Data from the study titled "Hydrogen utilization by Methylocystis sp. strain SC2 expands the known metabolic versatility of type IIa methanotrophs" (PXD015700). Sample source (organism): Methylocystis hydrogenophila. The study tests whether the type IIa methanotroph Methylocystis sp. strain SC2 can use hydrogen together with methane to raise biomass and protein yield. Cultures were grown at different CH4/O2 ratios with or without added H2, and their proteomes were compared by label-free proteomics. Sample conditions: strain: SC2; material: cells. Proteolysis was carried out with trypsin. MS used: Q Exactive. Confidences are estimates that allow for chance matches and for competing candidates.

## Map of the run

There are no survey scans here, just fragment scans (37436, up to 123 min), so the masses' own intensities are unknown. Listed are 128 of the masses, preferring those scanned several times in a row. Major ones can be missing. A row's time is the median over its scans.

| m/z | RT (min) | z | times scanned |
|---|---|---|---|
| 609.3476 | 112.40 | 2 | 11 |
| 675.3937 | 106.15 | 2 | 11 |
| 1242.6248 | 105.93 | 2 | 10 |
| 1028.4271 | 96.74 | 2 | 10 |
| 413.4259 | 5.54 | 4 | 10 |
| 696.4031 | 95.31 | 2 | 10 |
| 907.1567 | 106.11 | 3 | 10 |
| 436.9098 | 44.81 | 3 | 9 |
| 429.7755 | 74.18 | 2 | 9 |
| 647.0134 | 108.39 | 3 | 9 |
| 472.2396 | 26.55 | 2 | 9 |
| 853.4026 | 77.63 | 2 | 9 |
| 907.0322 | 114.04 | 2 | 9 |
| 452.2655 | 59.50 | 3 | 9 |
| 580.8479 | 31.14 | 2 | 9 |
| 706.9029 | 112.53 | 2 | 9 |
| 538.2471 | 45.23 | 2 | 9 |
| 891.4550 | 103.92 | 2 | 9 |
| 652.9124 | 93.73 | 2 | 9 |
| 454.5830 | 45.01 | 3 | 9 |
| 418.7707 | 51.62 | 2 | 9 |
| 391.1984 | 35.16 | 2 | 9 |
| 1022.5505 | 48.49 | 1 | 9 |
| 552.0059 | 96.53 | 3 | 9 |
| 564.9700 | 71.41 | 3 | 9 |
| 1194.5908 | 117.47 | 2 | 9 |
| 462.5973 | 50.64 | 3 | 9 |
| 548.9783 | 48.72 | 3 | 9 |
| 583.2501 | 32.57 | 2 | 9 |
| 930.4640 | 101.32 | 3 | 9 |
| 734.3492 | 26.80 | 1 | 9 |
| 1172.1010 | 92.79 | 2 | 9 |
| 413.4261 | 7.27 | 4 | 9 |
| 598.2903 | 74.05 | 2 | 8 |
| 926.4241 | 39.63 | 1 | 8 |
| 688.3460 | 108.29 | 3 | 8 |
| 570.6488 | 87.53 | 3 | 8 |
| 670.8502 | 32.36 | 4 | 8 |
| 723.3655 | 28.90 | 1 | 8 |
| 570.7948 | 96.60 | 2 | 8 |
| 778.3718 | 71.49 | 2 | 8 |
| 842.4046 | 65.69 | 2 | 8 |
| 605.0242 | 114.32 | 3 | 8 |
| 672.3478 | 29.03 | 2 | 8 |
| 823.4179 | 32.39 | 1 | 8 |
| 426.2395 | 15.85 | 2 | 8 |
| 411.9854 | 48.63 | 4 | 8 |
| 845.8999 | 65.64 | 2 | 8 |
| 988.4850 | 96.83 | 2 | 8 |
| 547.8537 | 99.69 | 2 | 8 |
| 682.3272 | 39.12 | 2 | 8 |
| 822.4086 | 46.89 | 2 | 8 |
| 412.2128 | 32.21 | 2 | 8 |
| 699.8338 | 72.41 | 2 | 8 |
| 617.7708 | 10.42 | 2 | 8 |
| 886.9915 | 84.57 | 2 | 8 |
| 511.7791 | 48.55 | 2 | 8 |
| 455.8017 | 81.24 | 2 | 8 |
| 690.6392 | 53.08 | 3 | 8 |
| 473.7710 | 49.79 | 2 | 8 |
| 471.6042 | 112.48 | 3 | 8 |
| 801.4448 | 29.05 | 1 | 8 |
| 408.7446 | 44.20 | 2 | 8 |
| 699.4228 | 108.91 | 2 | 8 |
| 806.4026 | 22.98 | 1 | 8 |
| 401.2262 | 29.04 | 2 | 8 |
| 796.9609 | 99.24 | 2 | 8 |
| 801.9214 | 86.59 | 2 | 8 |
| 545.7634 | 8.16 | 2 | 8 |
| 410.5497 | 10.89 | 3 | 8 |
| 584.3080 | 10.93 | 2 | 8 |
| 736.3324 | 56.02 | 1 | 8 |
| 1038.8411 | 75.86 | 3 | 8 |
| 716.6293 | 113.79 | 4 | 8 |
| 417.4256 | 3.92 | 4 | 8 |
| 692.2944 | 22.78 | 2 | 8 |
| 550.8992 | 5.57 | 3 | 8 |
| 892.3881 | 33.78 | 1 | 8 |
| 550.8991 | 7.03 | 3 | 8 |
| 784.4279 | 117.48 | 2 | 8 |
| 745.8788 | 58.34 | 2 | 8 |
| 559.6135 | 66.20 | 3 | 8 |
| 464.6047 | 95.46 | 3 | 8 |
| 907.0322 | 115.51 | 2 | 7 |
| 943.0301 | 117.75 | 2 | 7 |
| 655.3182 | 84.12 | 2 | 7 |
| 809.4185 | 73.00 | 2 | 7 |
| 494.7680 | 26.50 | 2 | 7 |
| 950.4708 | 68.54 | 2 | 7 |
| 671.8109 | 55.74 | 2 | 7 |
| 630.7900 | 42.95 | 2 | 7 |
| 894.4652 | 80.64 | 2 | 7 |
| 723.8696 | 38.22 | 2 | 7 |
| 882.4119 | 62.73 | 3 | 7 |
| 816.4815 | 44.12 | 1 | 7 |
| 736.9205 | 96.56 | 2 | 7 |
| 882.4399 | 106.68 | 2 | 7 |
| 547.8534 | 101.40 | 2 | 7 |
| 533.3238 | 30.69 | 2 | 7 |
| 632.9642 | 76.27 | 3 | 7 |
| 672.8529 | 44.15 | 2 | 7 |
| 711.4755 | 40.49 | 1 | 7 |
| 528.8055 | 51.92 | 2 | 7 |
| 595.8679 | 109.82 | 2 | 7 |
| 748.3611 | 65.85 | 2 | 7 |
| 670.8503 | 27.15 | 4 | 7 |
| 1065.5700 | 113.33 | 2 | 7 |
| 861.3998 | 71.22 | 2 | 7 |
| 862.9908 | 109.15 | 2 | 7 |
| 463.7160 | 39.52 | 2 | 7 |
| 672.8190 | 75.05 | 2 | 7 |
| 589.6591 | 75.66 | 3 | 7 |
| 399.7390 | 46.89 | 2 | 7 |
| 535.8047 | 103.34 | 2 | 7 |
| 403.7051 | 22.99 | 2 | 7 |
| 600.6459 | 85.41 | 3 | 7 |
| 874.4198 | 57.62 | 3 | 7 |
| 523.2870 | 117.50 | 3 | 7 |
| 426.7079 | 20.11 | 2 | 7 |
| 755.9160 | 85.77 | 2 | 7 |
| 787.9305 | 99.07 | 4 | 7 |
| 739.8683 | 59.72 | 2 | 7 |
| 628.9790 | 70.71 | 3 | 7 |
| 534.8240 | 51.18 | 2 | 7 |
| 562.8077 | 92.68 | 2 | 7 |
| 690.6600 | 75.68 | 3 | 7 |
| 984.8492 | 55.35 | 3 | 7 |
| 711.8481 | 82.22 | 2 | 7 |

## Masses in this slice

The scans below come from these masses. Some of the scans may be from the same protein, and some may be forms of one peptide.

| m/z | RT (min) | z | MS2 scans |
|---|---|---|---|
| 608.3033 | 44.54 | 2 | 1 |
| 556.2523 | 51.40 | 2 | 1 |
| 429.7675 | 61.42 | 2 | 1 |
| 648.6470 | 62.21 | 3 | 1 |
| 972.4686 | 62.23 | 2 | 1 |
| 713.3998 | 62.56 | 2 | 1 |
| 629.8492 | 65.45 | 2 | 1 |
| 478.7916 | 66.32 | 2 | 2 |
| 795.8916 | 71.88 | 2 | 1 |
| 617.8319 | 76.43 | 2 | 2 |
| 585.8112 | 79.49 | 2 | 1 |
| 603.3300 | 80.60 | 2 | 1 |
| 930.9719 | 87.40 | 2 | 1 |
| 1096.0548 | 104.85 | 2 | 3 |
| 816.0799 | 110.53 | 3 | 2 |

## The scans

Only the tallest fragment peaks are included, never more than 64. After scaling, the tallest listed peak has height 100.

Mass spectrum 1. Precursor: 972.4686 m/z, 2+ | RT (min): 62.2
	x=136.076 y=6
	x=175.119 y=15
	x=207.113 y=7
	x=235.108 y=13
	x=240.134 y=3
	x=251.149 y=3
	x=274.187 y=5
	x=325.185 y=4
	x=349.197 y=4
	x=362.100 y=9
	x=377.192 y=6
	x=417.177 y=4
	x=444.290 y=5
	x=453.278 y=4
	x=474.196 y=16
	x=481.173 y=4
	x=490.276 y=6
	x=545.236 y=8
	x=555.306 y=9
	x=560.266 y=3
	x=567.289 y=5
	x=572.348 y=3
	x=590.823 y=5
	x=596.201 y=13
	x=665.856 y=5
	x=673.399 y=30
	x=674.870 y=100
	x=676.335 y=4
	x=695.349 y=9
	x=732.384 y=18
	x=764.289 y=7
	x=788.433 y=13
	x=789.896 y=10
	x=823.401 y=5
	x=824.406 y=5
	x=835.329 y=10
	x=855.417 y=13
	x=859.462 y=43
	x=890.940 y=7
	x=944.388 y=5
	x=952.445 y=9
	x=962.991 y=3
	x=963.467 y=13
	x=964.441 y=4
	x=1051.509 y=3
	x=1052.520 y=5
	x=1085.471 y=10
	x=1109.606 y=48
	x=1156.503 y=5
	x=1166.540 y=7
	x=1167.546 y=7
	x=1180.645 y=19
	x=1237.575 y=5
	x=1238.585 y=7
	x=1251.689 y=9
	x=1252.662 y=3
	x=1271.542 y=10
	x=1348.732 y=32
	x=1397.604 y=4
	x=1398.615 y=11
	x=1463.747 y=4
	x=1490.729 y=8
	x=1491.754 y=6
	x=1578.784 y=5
Identified fragments: y1 175.119; y2 274.187; y4 444.290; y5 572.348; y6 673.399; y7 788.433; y8 859.462; y10 1109.606; y10++ 555.306; y11 1180.645; y11++ 590.823; y12 1251.689; y13 1348.732; y13++ 674.870; y14 1463.747; y14++ 732.384; y15 1578.784; y15++ 789.896; y16++ 855.417; y17++ 890.940; b2 235.108; b4 481.173; b5 596.201; b7 764.289; b8 835.329; b10 1085.471; b11 1156.503; b12 1271.542; y13-H2O++ 665.856; a2 207.113; prec-H2O++ 963.467; internal PAA 240.134; internal HL 251.149; internal MDD 362.100; internal PAAH 377.192; internal PAAHL 490.276; Y immonium 136.076
Best match: YAMDDPAAHLADTQAVVR
Confidence: 99%
Source protein: Class I SAM-dependent methyltransferase (F7D13_13460, A0ABX6ENG0, Methylocystis rosea)

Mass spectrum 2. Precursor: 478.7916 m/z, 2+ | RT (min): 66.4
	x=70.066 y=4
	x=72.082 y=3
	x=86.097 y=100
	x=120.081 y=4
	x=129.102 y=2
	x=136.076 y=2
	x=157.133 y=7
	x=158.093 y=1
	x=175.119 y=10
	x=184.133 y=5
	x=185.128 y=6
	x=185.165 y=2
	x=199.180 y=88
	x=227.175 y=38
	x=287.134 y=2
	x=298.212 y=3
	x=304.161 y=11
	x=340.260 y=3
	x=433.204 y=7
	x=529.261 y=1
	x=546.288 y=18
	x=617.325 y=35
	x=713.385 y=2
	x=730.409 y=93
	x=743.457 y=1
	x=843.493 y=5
Identified fragments: y1 175.119; y2 304.161; y3 433.204; y4 546.288; y5 617.325; y6 730.409; y7 843.493; b2 227.175; b3 340.260; y1-NH3 158.093; y2-NH3 287.134; y4-NH3 529.261; y6-NH3 713.385; a2 199.180; internal LA-CO 157.133; internal LA 185.128; internal ILA 298.212; L/I immonium 86.097
Best match: LILALEER
Confidence: 99%
Source protein: LexA repressor (lexA, A0ABX6ENY9, Methylocystis rosea)

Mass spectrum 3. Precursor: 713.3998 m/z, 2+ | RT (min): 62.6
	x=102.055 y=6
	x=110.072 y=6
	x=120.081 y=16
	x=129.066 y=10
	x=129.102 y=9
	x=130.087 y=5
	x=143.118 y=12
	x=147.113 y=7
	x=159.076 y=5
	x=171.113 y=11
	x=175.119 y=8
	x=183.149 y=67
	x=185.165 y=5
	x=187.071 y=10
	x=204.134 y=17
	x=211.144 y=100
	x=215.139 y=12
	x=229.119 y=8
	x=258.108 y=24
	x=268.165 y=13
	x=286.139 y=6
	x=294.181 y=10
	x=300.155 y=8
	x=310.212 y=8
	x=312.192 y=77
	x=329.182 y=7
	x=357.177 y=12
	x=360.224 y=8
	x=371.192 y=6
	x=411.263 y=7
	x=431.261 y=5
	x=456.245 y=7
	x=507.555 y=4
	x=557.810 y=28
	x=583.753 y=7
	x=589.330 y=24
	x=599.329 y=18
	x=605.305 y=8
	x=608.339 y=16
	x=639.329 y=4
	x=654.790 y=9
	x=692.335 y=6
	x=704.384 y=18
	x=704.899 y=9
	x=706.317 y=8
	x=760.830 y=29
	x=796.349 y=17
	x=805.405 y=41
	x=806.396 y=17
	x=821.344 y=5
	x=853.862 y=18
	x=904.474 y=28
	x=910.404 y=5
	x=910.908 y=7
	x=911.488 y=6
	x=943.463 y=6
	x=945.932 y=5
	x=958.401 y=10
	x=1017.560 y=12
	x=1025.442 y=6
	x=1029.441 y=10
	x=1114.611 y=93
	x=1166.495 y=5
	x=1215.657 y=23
Identified fragments: no assignments
Best match: no peptide assigned

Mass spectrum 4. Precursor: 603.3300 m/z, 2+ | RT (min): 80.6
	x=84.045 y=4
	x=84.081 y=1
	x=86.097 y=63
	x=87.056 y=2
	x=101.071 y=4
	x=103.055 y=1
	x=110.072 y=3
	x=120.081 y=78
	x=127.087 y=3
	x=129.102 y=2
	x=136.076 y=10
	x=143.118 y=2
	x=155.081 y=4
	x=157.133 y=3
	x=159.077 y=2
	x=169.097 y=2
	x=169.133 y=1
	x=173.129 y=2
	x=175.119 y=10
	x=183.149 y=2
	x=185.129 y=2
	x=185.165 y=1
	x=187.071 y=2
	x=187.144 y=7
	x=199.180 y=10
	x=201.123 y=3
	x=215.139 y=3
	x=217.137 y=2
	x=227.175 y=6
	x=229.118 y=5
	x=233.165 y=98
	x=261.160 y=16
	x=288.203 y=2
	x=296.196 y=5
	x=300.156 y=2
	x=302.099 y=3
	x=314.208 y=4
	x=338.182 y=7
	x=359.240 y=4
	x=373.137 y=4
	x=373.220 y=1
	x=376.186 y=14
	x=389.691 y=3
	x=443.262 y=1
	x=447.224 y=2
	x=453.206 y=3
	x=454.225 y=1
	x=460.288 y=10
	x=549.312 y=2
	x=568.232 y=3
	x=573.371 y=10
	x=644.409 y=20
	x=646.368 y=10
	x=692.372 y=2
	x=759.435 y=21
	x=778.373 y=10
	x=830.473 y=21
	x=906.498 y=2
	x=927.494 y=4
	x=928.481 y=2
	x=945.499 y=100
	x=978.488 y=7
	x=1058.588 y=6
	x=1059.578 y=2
Identified fragments: y1 175.119; y2 288.203; y3 359.240; y4 460.288; y5 573.371; y6 644.409; y7 759.435; y8 830.473; y10 1058.588; b3 376.186; b4 447.224; y4-NH3 443.262; internal AL-CO 157.133; internal AD-CO 159.077; internal AL 185.129; internal AD 187.071; internal LT-CO 187.144; internal VE-CO 201.123; internal LT 215.139; internal VE 229.118; internal VEA 300.156; E-H2O immonium 84.045; L/I immonium 86.097; F immonium 120.081
Best match: FVEADALTALR
Confidence: 99%
Source protein: a variant or close relative of Class I SAM-dependent methyltransferase (F7D13_13460, A0ABX6ENG0, Methylocystis rosea)

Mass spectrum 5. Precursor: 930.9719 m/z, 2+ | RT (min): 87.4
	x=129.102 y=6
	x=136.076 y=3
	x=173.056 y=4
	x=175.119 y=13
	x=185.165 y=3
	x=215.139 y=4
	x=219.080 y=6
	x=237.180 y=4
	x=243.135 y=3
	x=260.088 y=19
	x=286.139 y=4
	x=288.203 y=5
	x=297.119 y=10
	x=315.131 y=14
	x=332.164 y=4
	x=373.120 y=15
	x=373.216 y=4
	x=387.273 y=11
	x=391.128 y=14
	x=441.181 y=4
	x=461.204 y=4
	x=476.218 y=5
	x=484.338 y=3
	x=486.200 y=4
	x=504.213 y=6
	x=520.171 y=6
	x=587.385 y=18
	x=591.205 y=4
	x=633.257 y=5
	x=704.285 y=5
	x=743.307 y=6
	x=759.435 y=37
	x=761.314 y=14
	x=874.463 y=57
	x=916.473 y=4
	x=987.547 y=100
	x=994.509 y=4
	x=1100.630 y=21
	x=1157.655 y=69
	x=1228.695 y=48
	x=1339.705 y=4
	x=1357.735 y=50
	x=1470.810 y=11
Identified fragments: y1 175.119; y2 288.203; y3 387.273; y5 587.385; y7 759.435; y8 874.463; y9 987.547; y10 1100.630; y11 1157.655; y12 1228.695; y13 1357.735; y14 1470.810; b2 173.056; b3 260.088; b4 391.128; b5 504.213; b6 633.257; b7 704.285; b8 761.314; y13-H2O 1339.705; b4-H2O 373.120; b5-H2O 486.200; b8-H2O 743.307; a5 476.218; internal IE-CO 215.139; internal SM 219.080; internal IE 243.135; internal LDG 286.139; internal SMI 332.164; internal SMIE 461.204
Best match: GDSMIEAGILDGDTVVIR
Confidence: 99%
Source protein: LexA repressor (lexA, A0ABX6ENY9, Methylocystis rosea)

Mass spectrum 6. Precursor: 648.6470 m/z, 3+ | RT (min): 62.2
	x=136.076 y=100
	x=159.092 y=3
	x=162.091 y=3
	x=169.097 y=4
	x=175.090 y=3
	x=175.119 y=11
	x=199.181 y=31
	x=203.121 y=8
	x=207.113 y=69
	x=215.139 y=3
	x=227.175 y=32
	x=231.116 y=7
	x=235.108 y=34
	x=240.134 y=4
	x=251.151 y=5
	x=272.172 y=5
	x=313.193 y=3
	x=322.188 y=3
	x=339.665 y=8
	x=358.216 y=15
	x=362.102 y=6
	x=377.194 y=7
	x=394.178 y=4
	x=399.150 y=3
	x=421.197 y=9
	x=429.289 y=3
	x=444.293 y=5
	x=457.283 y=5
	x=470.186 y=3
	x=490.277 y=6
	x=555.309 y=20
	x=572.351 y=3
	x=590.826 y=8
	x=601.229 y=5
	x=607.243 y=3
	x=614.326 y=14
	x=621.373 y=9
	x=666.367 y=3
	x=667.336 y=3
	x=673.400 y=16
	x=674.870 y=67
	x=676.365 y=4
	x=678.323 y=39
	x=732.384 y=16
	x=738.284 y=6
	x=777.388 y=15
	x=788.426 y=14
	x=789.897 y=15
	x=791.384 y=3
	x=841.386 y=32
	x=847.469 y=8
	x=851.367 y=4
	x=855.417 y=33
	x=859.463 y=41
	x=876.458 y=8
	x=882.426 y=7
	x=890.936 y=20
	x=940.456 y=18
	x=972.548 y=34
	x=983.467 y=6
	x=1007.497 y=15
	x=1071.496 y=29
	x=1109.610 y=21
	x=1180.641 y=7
The same neutral mass as scan 1, at another charge and at about the same time. The peaks in common include that scan's y10++, y11, y11++, y13++, y14++, y15++, y16++ and y17++.
Identified fragments: y1 175.119; y4 444.293; y5 572.351; y6 673.400; y7 788.426; y8 859.463; y9 972.548; y10 1109.610; y10++ 555.309; y11 1180.641; y11++ 590.826; y13++ 674.870; y14++ 732.384; y15++ 789.897; y16++ 855.417; y17++ 890.936; b2 235.108; y17-NH3++ 882.426; a2 207.113; internal PA 169.097; internal PAA 240.134; internal HL 251.151; internal AHL 322.188; internal MDD 362.102; internal PAAH 377.194; internal DDPA 399.150; internal PAAHL 490.277; Y immonium 136.076
Best match: YAMDDPAAHLADTQAVVR
Confidence: 99%
Source protein: Class I SAM-dependent methyltransferase (F7D13_13460, A0ABX6ENG0, Methylocystis rosea)
Likely co-fragmented peptide: LIMVYPM[+15.9949]TTGR (2+, m/z 649.34): b2 227.175; b3 358.216; b4 457.283; y6 678.323; y7 841.386; y8 940.456; y9 1071.496

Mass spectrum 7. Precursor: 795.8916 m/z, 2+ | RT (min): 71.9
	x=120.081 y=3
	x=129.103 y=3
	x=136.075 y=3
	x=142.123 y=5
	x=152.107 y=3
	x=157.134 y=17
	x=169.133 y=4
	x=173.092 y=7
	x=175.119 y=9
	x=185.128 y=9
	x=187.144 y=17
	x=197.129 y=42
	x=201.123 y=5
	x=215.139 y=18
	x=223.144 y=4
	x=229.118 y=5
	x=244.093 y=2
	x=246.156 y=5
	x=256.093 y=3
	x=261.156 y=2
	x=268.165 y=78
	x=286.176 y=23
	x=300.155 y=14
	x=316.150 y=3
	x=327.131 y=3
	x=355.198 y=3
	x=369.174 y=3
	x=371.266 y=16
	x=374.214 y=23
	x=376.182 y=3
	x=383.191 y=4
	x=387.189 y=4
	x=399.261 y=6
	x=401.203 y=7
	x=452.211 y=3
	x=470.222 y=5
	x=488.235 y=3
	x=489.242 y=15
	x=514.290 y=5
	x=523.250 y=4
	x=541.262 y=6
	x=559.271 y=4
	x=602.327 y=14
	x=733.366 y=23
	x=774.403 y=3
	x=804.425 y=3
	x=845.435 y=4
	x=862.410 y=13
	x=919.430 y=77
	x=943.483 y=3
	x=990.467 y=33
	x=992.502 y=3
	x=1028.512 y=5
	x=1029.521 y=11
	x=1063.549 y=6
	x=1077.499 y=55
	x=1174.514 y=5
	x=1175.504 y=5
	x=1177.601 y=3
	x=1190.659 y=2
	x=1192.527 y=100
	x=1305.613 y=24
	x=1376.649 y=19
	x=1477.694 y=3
Identified fragments: y1 175.119; y2 246.156; y3 374.214; y4 489.242; y5 602.327; y6 733.366; y7 862.410; y8 919.430; y9 990.467; y10 1077.499; y11 1192.527; y12 1305.613; y13 1376.649; y14 1477.694; b2 215.139; b3 286.176; b4 399.261; b5 514.290; y11-H2O 1174.514; y11-NH3 1175.504; b2-H2O 197.129; b3-H2O 268.165; a2 187.144; a4 371.266; internal AI-CO 157.134; internal TA 173.092; internal AI 185.128; internal ID-CO 201.123; internal ID 229.118; internal DQ 244.093; internal AID 300.155; internal IDS 316.150; internal AIDS 387.189; internal TAID 401.203
Best match: LTAIDSAGEMLDQAR
Confidence: 99%
Source protein: Class I SAM-dependent methyltransferase (F7D13_13460, A0ABX6ENG0, Methylocystis rosea)

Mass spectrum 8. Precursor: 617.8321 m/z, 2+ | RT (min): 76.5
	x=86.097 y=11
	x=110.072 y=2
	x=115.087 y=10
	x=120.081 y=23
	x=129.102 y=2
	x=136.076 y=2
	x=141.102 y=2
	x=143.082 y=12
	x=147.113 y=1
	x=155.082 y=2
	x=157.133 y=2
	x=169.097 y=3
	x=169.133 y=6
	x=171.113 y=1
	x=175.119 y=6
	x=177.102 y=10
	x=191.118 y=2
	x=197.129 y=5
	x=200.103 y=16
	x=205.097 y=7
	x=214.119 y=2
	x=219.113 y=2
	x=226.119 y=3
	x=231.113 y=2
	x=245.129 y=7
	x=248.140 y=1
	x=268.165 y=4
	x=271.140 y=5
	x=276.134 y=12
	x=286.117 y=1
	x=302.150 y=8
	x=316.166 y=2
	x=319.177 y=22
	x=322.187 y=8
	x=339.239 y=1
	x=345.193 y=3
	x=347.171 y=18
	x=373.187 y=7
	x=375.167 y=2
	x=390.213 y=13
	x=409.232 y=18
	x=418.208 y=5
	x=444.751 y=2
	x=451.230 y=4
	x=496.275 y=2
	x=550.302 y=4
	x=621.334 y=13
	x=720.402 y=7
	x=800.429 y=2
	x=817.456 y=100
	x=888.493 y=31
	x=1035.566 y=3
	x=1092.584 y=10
Identified fragments: y1 175.119; y2 322.187; y3 451.230; y4 550.302; y5 621.334; y6 720.402; y7 817.456; y7++ 409.232; y8 888.493; y8++ 444.751; y9 1035.566; y10 1092.584; b2 143.082; b3 200.103; b4 347.171; b5 418.208; y7-NH3 800.429; a2 115.087; a4 319.177; a5 390.213; internal AP-CO 141.102; internal AP 169.097; internal PV-CO 169.133; internal VA 171.113; internal GF-CO 177.102; internal FA-CO 191.118; internal PV 197.129; internal GF 205.097; internal FA 219.113; internal APV 268.165; internal AGF 276.134; internal FAP 316.166; internal GFAP 373.187; internal PVAVE 496.275; F immonium 120.081
Best match: AAGFAPVAVEFR
Confidence: 99%
Source protein: Class I SAM-dependent methyltransferase (F7D13_13460, A0ABX6ENG0, Methylocystis rosea)

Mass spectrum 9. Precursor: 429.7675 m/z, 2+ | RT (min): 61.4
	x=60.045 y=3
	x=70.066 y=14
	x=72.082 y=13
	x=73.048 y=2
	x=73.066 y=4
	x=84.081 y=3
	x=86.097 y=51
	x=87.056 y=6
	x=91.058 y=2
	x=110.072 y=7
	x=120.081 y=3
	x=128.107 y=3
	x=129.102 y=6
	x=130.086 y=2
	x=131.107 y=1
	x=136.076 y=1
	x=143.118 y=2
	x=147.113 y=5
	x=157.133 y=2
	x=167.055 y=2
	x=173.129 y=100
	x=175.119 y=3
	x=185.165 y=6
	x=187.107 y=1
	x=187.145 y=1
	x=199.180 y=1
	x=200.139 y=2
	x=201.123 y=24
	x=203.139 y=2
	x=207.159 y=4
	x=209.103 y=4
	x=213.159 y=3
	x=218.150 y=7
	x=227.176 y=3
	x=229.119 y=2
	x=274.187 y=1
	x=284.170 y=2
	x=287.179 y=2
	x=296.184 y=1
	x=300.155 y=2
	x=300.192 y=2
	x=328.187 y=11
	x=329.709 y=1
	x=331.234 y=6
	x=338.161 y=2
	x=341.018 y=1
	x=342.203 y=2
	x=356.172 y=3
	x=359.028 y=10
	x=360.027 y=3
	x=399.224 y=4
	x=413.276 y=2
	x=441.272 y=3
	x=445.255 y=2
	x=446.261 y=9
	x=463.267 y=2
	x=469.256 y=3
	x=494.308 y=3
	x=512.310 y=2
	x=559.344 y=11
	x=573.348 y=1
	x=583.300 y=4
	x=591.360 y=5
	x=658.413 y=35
Identified fragments: y1 147.113; y2 218.150; y3 331.234; y4 446.261; y5 559.344; y6 658.413; y6++ 329.709; b2 201.123; b3 300.192; b4 413.276; y1-H2O 129.102; y1-NH3 130.086; y2-H2O 200.139; a1 60.045; a2 173.129; internal IV-CO 185.165; internal IV 213.159; internal ID 229.119; internal DLA 300.155; internal VID 328.187; internal IDL 342.203; internal IVID 441.272; V immonium 72.082; K-NH3 immonium 84.081; L/I immonium 86.097
Best match: SIVIDLAK
Confidence: 99%
Source protein: Probable septum site-determining protein MinC (minC, A0ABX6EI58, Methylocystis rosea)

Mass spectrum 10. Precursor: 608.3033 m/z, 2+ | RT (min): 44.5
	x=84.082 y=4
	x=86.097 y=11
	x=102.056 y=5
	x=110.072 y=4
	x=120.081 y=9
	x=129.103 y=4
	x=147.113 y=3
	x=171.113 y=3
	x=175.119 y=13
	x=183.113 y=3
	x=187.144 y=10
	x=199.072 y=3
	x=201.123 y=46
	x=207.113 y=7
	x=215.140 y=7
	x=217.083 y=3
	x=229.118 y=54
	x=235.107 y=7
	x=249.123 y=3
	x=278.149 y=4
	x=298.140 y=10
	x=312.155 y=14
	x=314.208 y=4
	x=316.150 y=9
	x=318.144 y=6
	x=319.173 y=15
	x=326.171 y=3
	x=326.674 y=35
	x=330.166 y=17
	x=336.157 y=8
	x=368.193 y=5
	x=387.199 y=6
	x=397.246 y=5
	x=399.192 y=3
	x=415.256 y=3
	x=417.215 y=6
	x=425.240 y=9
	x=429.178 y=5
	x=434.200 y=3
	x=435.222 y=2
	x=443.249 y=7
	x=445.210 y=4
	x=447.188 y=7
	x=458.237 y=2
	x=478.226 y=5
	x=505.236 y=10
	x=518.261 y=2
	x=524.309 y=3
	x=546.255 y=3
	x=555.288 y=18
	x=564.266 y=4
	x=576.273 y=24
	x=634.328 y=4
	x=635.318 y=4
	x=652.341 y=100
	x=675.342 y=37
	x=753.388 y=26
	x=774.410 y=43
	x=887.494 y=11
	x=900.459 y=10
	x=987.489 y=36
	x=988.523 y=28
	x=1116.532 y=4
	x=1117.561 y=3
Identified fragments: y1 175.119; y3 387.199; y4 458.237; y5 555.288; y5++ 278.149; y6 652.341; y6++ 326.674; y7 753.388; y8 900.459; y9 987.489; y10 1116.532; b2 229.118; b3 316.150; b5 564.266; y6-H2O 634.328; y6-NH3 635.318; y7-H2O++ 368.193; b3-H2O 298.140; b4-H2O 445.210; b5-H2O 546.255; a2 201.123; internal ES-H2O 199.072; internal SF-CO 207.113; internal ES 217.083; internal SF 235.107; internal FT 249.123; internal SFT-H2O 318.144; internal SFT 336.157; internal PPAPD 478.226; E immonium 102.056; F immonium 120.081
Best match: VESFTPPAPDR
Confidence: 99%
Source protein: DegQ family serine endoprotease (EHO51_12525, A0A3G8M849, Methylocystis rosea)
Likely co-fragmented peptide: VETIVVAADGSR (2+, m/z 608.83): y3 319.173; b3 330.166; y4 434.200; b4 443.249; y5 505.236; y6 576.273; y7 675.342; y8 774.410; y9 887.494

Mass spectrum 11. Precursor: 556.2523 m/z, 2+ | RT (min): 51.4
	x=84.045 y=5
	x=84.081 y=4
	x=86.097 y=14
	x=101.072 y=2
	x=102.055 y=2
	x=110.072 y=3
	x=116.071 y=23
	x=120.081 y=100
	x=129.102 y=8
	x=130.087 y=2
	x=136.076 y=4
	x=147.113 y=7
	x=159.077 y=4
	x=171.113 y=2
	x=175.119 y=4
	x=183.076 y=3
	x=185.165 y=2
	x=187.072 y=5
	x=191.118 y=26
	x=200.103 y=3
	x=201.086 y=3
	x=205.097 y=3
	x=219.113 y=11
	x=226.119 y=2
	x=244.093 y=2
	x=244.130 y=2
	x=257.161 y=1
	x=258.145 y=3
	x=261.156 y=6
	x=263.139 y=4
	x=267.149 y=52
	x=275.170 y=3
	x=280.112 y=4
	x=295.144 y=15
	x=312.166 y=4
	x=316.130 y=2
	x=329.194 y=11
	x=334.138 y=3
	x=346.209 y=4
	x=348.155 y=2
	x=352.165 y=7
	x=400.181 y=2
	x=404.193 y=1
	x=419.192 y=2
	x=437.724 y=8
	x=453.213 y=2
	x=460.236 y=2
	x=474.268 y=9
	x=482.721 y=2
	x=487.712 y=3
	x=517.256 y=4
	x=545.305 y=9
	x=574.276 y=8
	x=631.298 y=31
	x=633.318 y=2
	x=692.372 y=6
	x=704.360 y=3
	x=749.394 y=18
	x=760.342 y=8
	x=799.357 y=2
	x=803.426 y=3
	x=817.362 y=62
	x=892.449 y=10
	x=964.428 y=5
Identified fragments: y1 175.119; y3 329.194; y4 460.236; y5 517.256; y6 574.276; y7 631.298; y8 760.342; y9 817.362; y10 964.428; y10++ 482.721; b2 295.144; b3 352.165; y3-NH3 312.166; y9-H2O 799.357; y9-H2O++ 400.181; a2 267.149; internal GE-CO 159.077; internal GE 187.072; internal FG 205.097; internal GEG 244.093; internal FGE-H2O 316.130; internal FGE 334.138; E-H2O immonium 84.045; E immonium 102.055; F immonium 120.081
Best match: FFGEGGGMPGR
Confidence: 99%
Source protein: DegQ family serine endoprotease (EHO51_12525, A0A3G8M849, Methylocystis rosea)

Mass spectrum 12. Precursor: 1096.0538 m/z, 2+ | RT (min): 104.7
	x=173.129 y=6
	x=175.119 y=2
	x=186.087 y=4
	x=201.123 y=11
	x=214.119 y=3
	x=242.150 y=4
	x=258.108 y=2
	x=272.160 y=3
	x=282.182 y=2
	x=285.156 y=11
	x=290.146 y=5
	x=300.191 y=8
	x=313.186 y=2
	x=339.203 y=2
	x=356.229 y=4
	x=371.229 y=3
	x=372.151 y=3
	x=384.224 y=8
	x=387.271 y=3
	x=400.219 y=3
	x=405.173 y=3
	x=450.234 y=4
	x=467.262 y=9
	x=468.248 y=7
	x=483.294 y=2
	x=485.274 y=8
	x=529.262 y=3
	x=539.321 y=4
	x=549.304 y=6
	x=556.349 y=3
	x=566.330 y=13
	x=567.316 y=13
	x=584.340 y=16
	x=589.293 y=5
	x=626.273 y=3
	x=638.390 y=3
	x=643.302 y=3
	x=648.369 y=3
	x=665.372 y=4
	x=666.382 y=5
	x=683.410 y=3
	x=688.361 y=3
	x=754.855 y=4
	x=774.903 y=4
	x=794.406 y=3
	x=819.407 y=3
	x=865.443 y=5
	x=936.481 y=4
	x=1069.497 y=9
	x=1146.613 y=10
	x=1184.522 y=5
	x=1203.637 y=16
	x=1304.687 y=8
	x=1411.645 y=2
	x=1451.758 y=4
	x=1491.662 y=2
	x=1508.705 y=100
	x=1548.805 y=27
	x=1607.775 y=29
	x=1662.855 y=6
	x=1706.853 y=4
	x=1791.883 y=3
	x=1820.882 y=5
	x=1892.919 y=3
Identified fragments: y1 175.119; y3 387.271; y6 794.406; y7 865.443; y8 936.481; y10 1146.613; y11 1203.637; y12 1304.687; y13 1451.758; y14 1548.805; y14++ 774.903; y15 1662.855; y16 1791.883; b3 272.160; b4 400.219; b5 529.262; b6 643.302; y4-NH3 485.274; b6-NH3 626.273; internal PLA 282.182; internal ALQ 313.186; internal GPLA 339.203; internal QEN 372.151
Best match: SALQENPFTGPLAAEYDVLR
Confidence: 50%
Other contenders: SALQENPFTGPIAAEYDVLR [50%]
The sequence fits with Ile and with Leu.
Source protein: Class I SAM-dependent methyltransferase (F7D13_13460, A0ABX6ENG0, Methylocystis rosea)

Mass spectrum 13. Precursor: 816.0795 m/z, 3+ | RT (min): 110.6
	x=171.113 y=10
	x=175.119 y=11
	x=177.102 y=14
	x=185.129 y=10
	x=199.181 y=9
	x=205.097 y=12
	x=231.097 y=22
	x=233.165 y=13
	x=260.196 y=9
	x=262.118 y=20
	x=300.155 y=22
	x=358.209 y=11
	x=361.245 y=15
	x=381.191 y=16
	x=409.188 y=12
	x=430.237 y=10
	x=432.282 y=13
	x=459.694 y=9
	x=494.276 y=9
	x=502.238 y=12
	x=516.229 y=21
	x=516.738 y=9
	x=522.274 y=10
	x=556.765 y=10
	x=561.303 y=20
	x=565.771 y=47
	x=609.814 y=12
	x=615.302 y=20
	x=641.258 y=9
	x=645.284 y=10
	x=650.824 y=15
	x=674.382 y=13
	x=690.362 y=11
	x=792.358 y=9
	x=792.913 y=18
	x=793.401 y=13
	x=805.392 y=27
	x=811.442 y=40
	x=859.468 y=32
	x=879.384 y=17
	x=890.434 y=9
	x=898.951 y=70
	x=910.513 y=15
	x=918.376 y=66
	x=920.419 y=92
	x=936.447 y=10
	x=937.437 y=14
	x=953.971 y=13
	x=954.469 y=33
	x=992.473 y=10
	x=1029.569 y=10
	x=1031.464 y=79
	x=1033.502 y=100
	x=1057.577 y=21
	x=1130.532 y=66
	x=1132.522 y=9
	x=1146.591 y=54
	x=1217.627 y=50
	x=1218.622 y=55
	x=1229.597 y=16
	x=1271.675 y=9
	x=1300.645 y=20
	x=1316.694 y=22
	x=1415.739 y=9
Identified fragments: y2 260.196; y3 361.245; y4 432.282; y6 690.362; y7 805.392; y8 920.419; y9 1033.502; y10 1146.591; y11 1217.627; y12 1316.694; b6 645.284; b9 918.376; b9++ 459.694; b10 1031.464; b10++ 516.229; b11 1130.532; b11++ 565.771; b12 1229.597; b12++ 615.302; b13 1300.645; b13++ 650.824; b11-H2O++ 556.765; internal VA 171.113; internal AL 185.129; y11 M+1 1218.622
Best match: KQDSADTGDIVVALIDDEEATLK
Confidence: 99%
Source protein: LexA repressor (lexA, A0ABX6ENY9, Methylocystis rosea)
Likely co-fragmented peptide: GFGEEVAADIAEQTGLPFVSAPNK (3+, m/z 816.41): b2 205.097; b3 262.118; y3 358.209; y8 859.468; y10 1029.569

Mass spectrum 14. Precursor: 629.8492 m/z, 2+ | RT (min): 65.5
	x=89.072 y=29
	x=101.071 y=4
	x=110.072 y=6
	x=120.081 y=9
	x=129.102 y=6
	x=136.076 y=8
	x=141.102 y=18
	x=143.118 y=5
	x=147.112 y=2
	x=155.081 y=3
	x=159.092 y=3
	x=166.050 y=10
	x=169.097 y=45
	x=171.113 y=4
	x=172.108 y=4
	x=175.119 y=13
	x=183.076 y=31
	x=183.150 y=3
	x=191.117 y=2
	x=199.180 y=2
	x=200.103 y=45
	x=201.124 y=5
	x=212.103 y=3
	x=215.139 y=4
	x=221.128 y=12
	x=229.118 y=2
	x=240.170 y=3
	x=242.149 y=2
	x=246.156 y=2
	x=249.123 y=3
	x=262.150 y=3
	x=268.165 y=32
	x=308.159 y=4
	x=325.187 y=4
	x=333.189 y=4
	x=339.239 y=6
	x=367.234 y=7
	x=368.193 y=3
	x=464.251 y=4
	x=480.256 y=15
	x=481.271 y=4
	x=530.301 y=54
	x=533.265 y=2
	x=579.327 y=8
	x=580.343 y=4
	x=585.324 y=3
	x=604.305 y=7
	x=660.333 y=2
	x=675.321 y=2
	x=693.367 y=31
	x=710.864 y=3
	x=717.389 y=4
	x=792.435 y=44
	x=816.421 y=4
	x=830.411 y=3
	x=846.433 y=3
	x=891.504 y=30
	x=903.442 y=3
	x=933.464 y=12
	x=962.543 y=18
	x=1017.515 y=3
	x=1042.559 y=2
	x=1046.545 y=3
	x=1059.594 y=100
Identified fragments: y1 175.119; y2 262.150; y3 333.189; y4 480.256; y5 579.327; y6 693.367; y7 792.435; y8 891.504; y9 962.543; y10 1059.594; y10++ 530.301; b2 200.103; b4 368.193; y10-NH3 1042.559; y11-H2O++ 585.324; b2-NH3 183.076; a2 172.108; internal PA-CO 141.102; internal AV-CO 143.118; internal PA 169.097; internal AV 171.113; internal PAV 268.165; internal PAVV 367.234; internal PAVVNV 580.343; Q immonium 101.071; F immonium 120.081
Best match: AQPAVVNVFASR
Confidence: 99%
Source protein: DegQ family serine endoprotease (EHO51_12525, A0A3G8M849, Methylocystis rosea)

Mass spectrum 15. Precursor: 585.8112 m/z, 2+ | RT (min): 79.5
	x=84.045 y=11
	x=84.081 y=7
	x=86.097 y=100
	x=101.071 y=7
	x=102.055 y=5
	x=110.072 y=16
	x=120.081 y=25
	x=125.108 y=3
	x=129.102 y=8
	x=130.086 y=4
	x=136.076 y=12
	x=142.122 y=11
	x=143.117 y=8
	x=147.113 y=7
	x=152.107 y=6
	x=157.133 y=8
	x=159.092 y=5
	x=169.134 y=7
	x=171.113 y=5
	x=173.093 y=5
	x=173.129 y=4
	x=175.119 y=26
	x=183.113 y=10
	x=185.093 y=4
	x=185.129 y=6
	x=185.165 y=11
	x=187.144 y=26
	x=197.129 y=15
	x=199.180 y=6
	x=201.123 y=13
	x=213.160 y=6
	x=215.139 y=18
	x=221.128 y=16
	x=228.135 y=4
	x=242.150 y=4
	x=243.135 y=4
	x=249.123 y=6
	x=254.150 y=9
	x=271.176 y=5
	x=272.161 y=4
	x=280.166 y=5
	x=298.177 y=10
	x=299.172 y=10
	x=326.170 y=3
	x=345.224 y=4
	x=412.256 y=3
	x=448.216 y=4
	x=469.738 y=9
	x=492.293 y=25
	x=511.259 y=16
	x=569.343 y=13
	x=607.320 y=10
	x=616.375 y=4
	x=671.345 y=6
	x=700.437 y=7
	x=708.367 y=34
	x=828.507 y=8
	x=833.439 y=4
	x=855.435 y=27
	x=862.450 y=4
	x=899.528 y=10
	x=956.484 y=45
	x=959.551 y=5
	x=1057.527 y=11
Identified fragments: y1 175.119; y3 345.224; y4 492.293; y5 607.320; y6 708.367; y7 855.435; y8 956.484; y9 1057.527; b2 215.139; y2-NH3 271.176; y8-H2O++ 469.738; b2-H2O 197.129; b3-H2O 298.177; a2 187.144; internal GL-CO 143.117; internal GL 171.113; internal TF-CO 221.128; internal TF 249.123; L/I immonium 86.097; F immonium 120.081
Best match: LTTFTDFGLR
Confidence: 99%
Source protein: Rrf2 family transcriptional regulator (F7D13_16000, A0ABX6EMS6, Methylocystis rosea)

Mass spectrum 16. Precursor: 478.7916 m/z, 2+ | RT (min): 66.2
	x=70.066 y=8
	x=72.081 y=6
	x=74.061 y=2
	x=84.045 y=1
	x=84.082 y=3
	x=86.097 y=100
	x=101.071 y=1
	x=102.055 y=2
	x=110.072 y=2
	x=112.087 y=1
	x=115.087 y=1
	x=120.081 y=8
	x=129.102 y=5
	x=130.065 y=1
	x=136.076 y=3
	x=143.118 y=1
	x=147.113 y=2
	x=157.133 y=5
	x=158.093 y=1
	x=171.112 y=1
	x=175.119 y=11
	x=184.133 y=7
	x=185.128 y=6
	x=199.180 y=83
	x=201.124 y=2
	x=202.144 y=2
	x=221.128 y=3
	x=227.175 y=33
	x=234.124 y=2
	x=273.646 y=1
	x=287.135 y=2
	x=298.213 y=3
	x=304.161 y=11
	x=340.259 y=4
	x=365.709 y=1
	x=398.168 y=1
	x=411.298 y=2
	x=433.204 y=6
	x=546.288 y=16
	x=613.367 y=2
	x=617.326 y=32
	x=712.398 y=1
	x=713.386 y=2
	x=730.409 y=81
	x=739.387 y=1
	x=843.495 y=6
Same precursor as scan 2 and at about the same time. The peaks in common include scan 2's b3, y1, y2, y3, y4, y5, y6 and y7.
Identified fragments: y1 175.119; y2 304.161; y3 433.204; y4 546.288; y4++ 273.646; y5 617.326; y6 730.409; y6++ 365.709; y7 843.495; b2 227.175; b3 340.259; b4 411.298; y1-NH3 158.093; y2-NH3 287.135; y6-H2O 712.398; y6-NH3 713.386; a2 199.180; internal LA-CO 157.133; internal LA 185.128; internal ILA 298.213; E-H2O immonium 84.045; L/I immonium 86.097; E immonium 102.055; R-NH3 immonium 112.087
Best match: LILALEER
Confidence: 99%
Source protein: LexA repressor (lexA, A0ABX6ENY9, Methylocystis rosea)

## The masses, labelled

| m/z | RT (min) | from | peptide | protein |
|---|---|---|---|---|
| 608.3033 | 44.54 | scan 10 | VESFTPPAPDR | DegQ family serine endoprotease (A0A3G8M849) |
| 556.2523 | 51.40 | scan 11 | FFGEGGGMPGR | DegQ family serine endoprotease (A0A3G8M849) |
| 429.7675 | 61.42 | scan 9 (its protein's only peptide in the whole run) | SIVIDLAK | minC (rests on one peptide) |
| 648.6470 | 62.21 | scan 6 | YAMDDPAAHLADTQAVVR | Class I SAM-dependent methyltransferase (A0ABX6ENG0) |
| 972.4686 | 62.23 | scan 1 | YAMDDPAAHLADTQAVVR | Class I SAM-dependent methyltransferase (A0ABX6ENG0) |
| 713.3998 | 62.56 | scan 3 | unknown | - |
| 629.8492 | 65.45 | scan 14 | AQPAVVNVFASR | DegQ family serine endoprotease (A0A3G8M849) |
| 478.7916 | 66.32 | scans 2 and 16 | LILALEER | lexA |
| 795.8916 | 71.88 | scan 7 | LTAIDSAGEMLDQAR | Class I SAM-dependent methyltransferase (A0ABX6ENG0) |
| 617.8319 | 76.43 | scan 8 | AAGFAPVAVEFR | Class I SAM-dependent methyltransferase (A0ABX6ENG0) |
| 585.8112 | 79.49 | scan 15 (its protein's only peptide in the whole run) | LTTFTDFGLR | Rrf2 family transcriptional regulator (A0ABX6EMS6) (rests on one peptide) |
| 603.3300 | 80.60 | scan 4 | FVEADALTALR | a variant or close relative of Class I SAM-dependent methyltransferase (A0ABX6ENG0) |
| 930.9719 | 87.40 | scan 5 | GDSMIEAGILDGDTVVIR | lexA |
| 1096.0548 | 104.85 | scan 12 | SALQENPFTGPLAAEYDVLR (I or L uncertain) | Class I SAM-dependent methyltransferase (A0ABX6ENG0) |
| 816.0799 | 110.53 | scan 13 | KQDSADTGDIVVALIDDEEATLK | lexA |

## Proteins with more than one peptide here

- Scans 1, 4, 6, 7, 8 and 12: 5 peptides of Class I SAM-dependent methyltransferase (F7D13_13460, A0ABX6ENG0, Methylocystis rosea) or of its close relatives.
- Scans 2, 5, 13 and 16: 3 peptides of LexA repressor (lexA, A0ABX6ENY9, Methylocystis rosea). These scans cover residues 44-51 and 155-195 of its 236 residues.
- Scans 10, 11 and 14: 3 peptides of DegQ family serine endoprotease (EHO51_12525, A0A3G8M849, Methylocystis rosea). These scans cover residues 45-55, 75-86 and 104-114 of its 496 residues.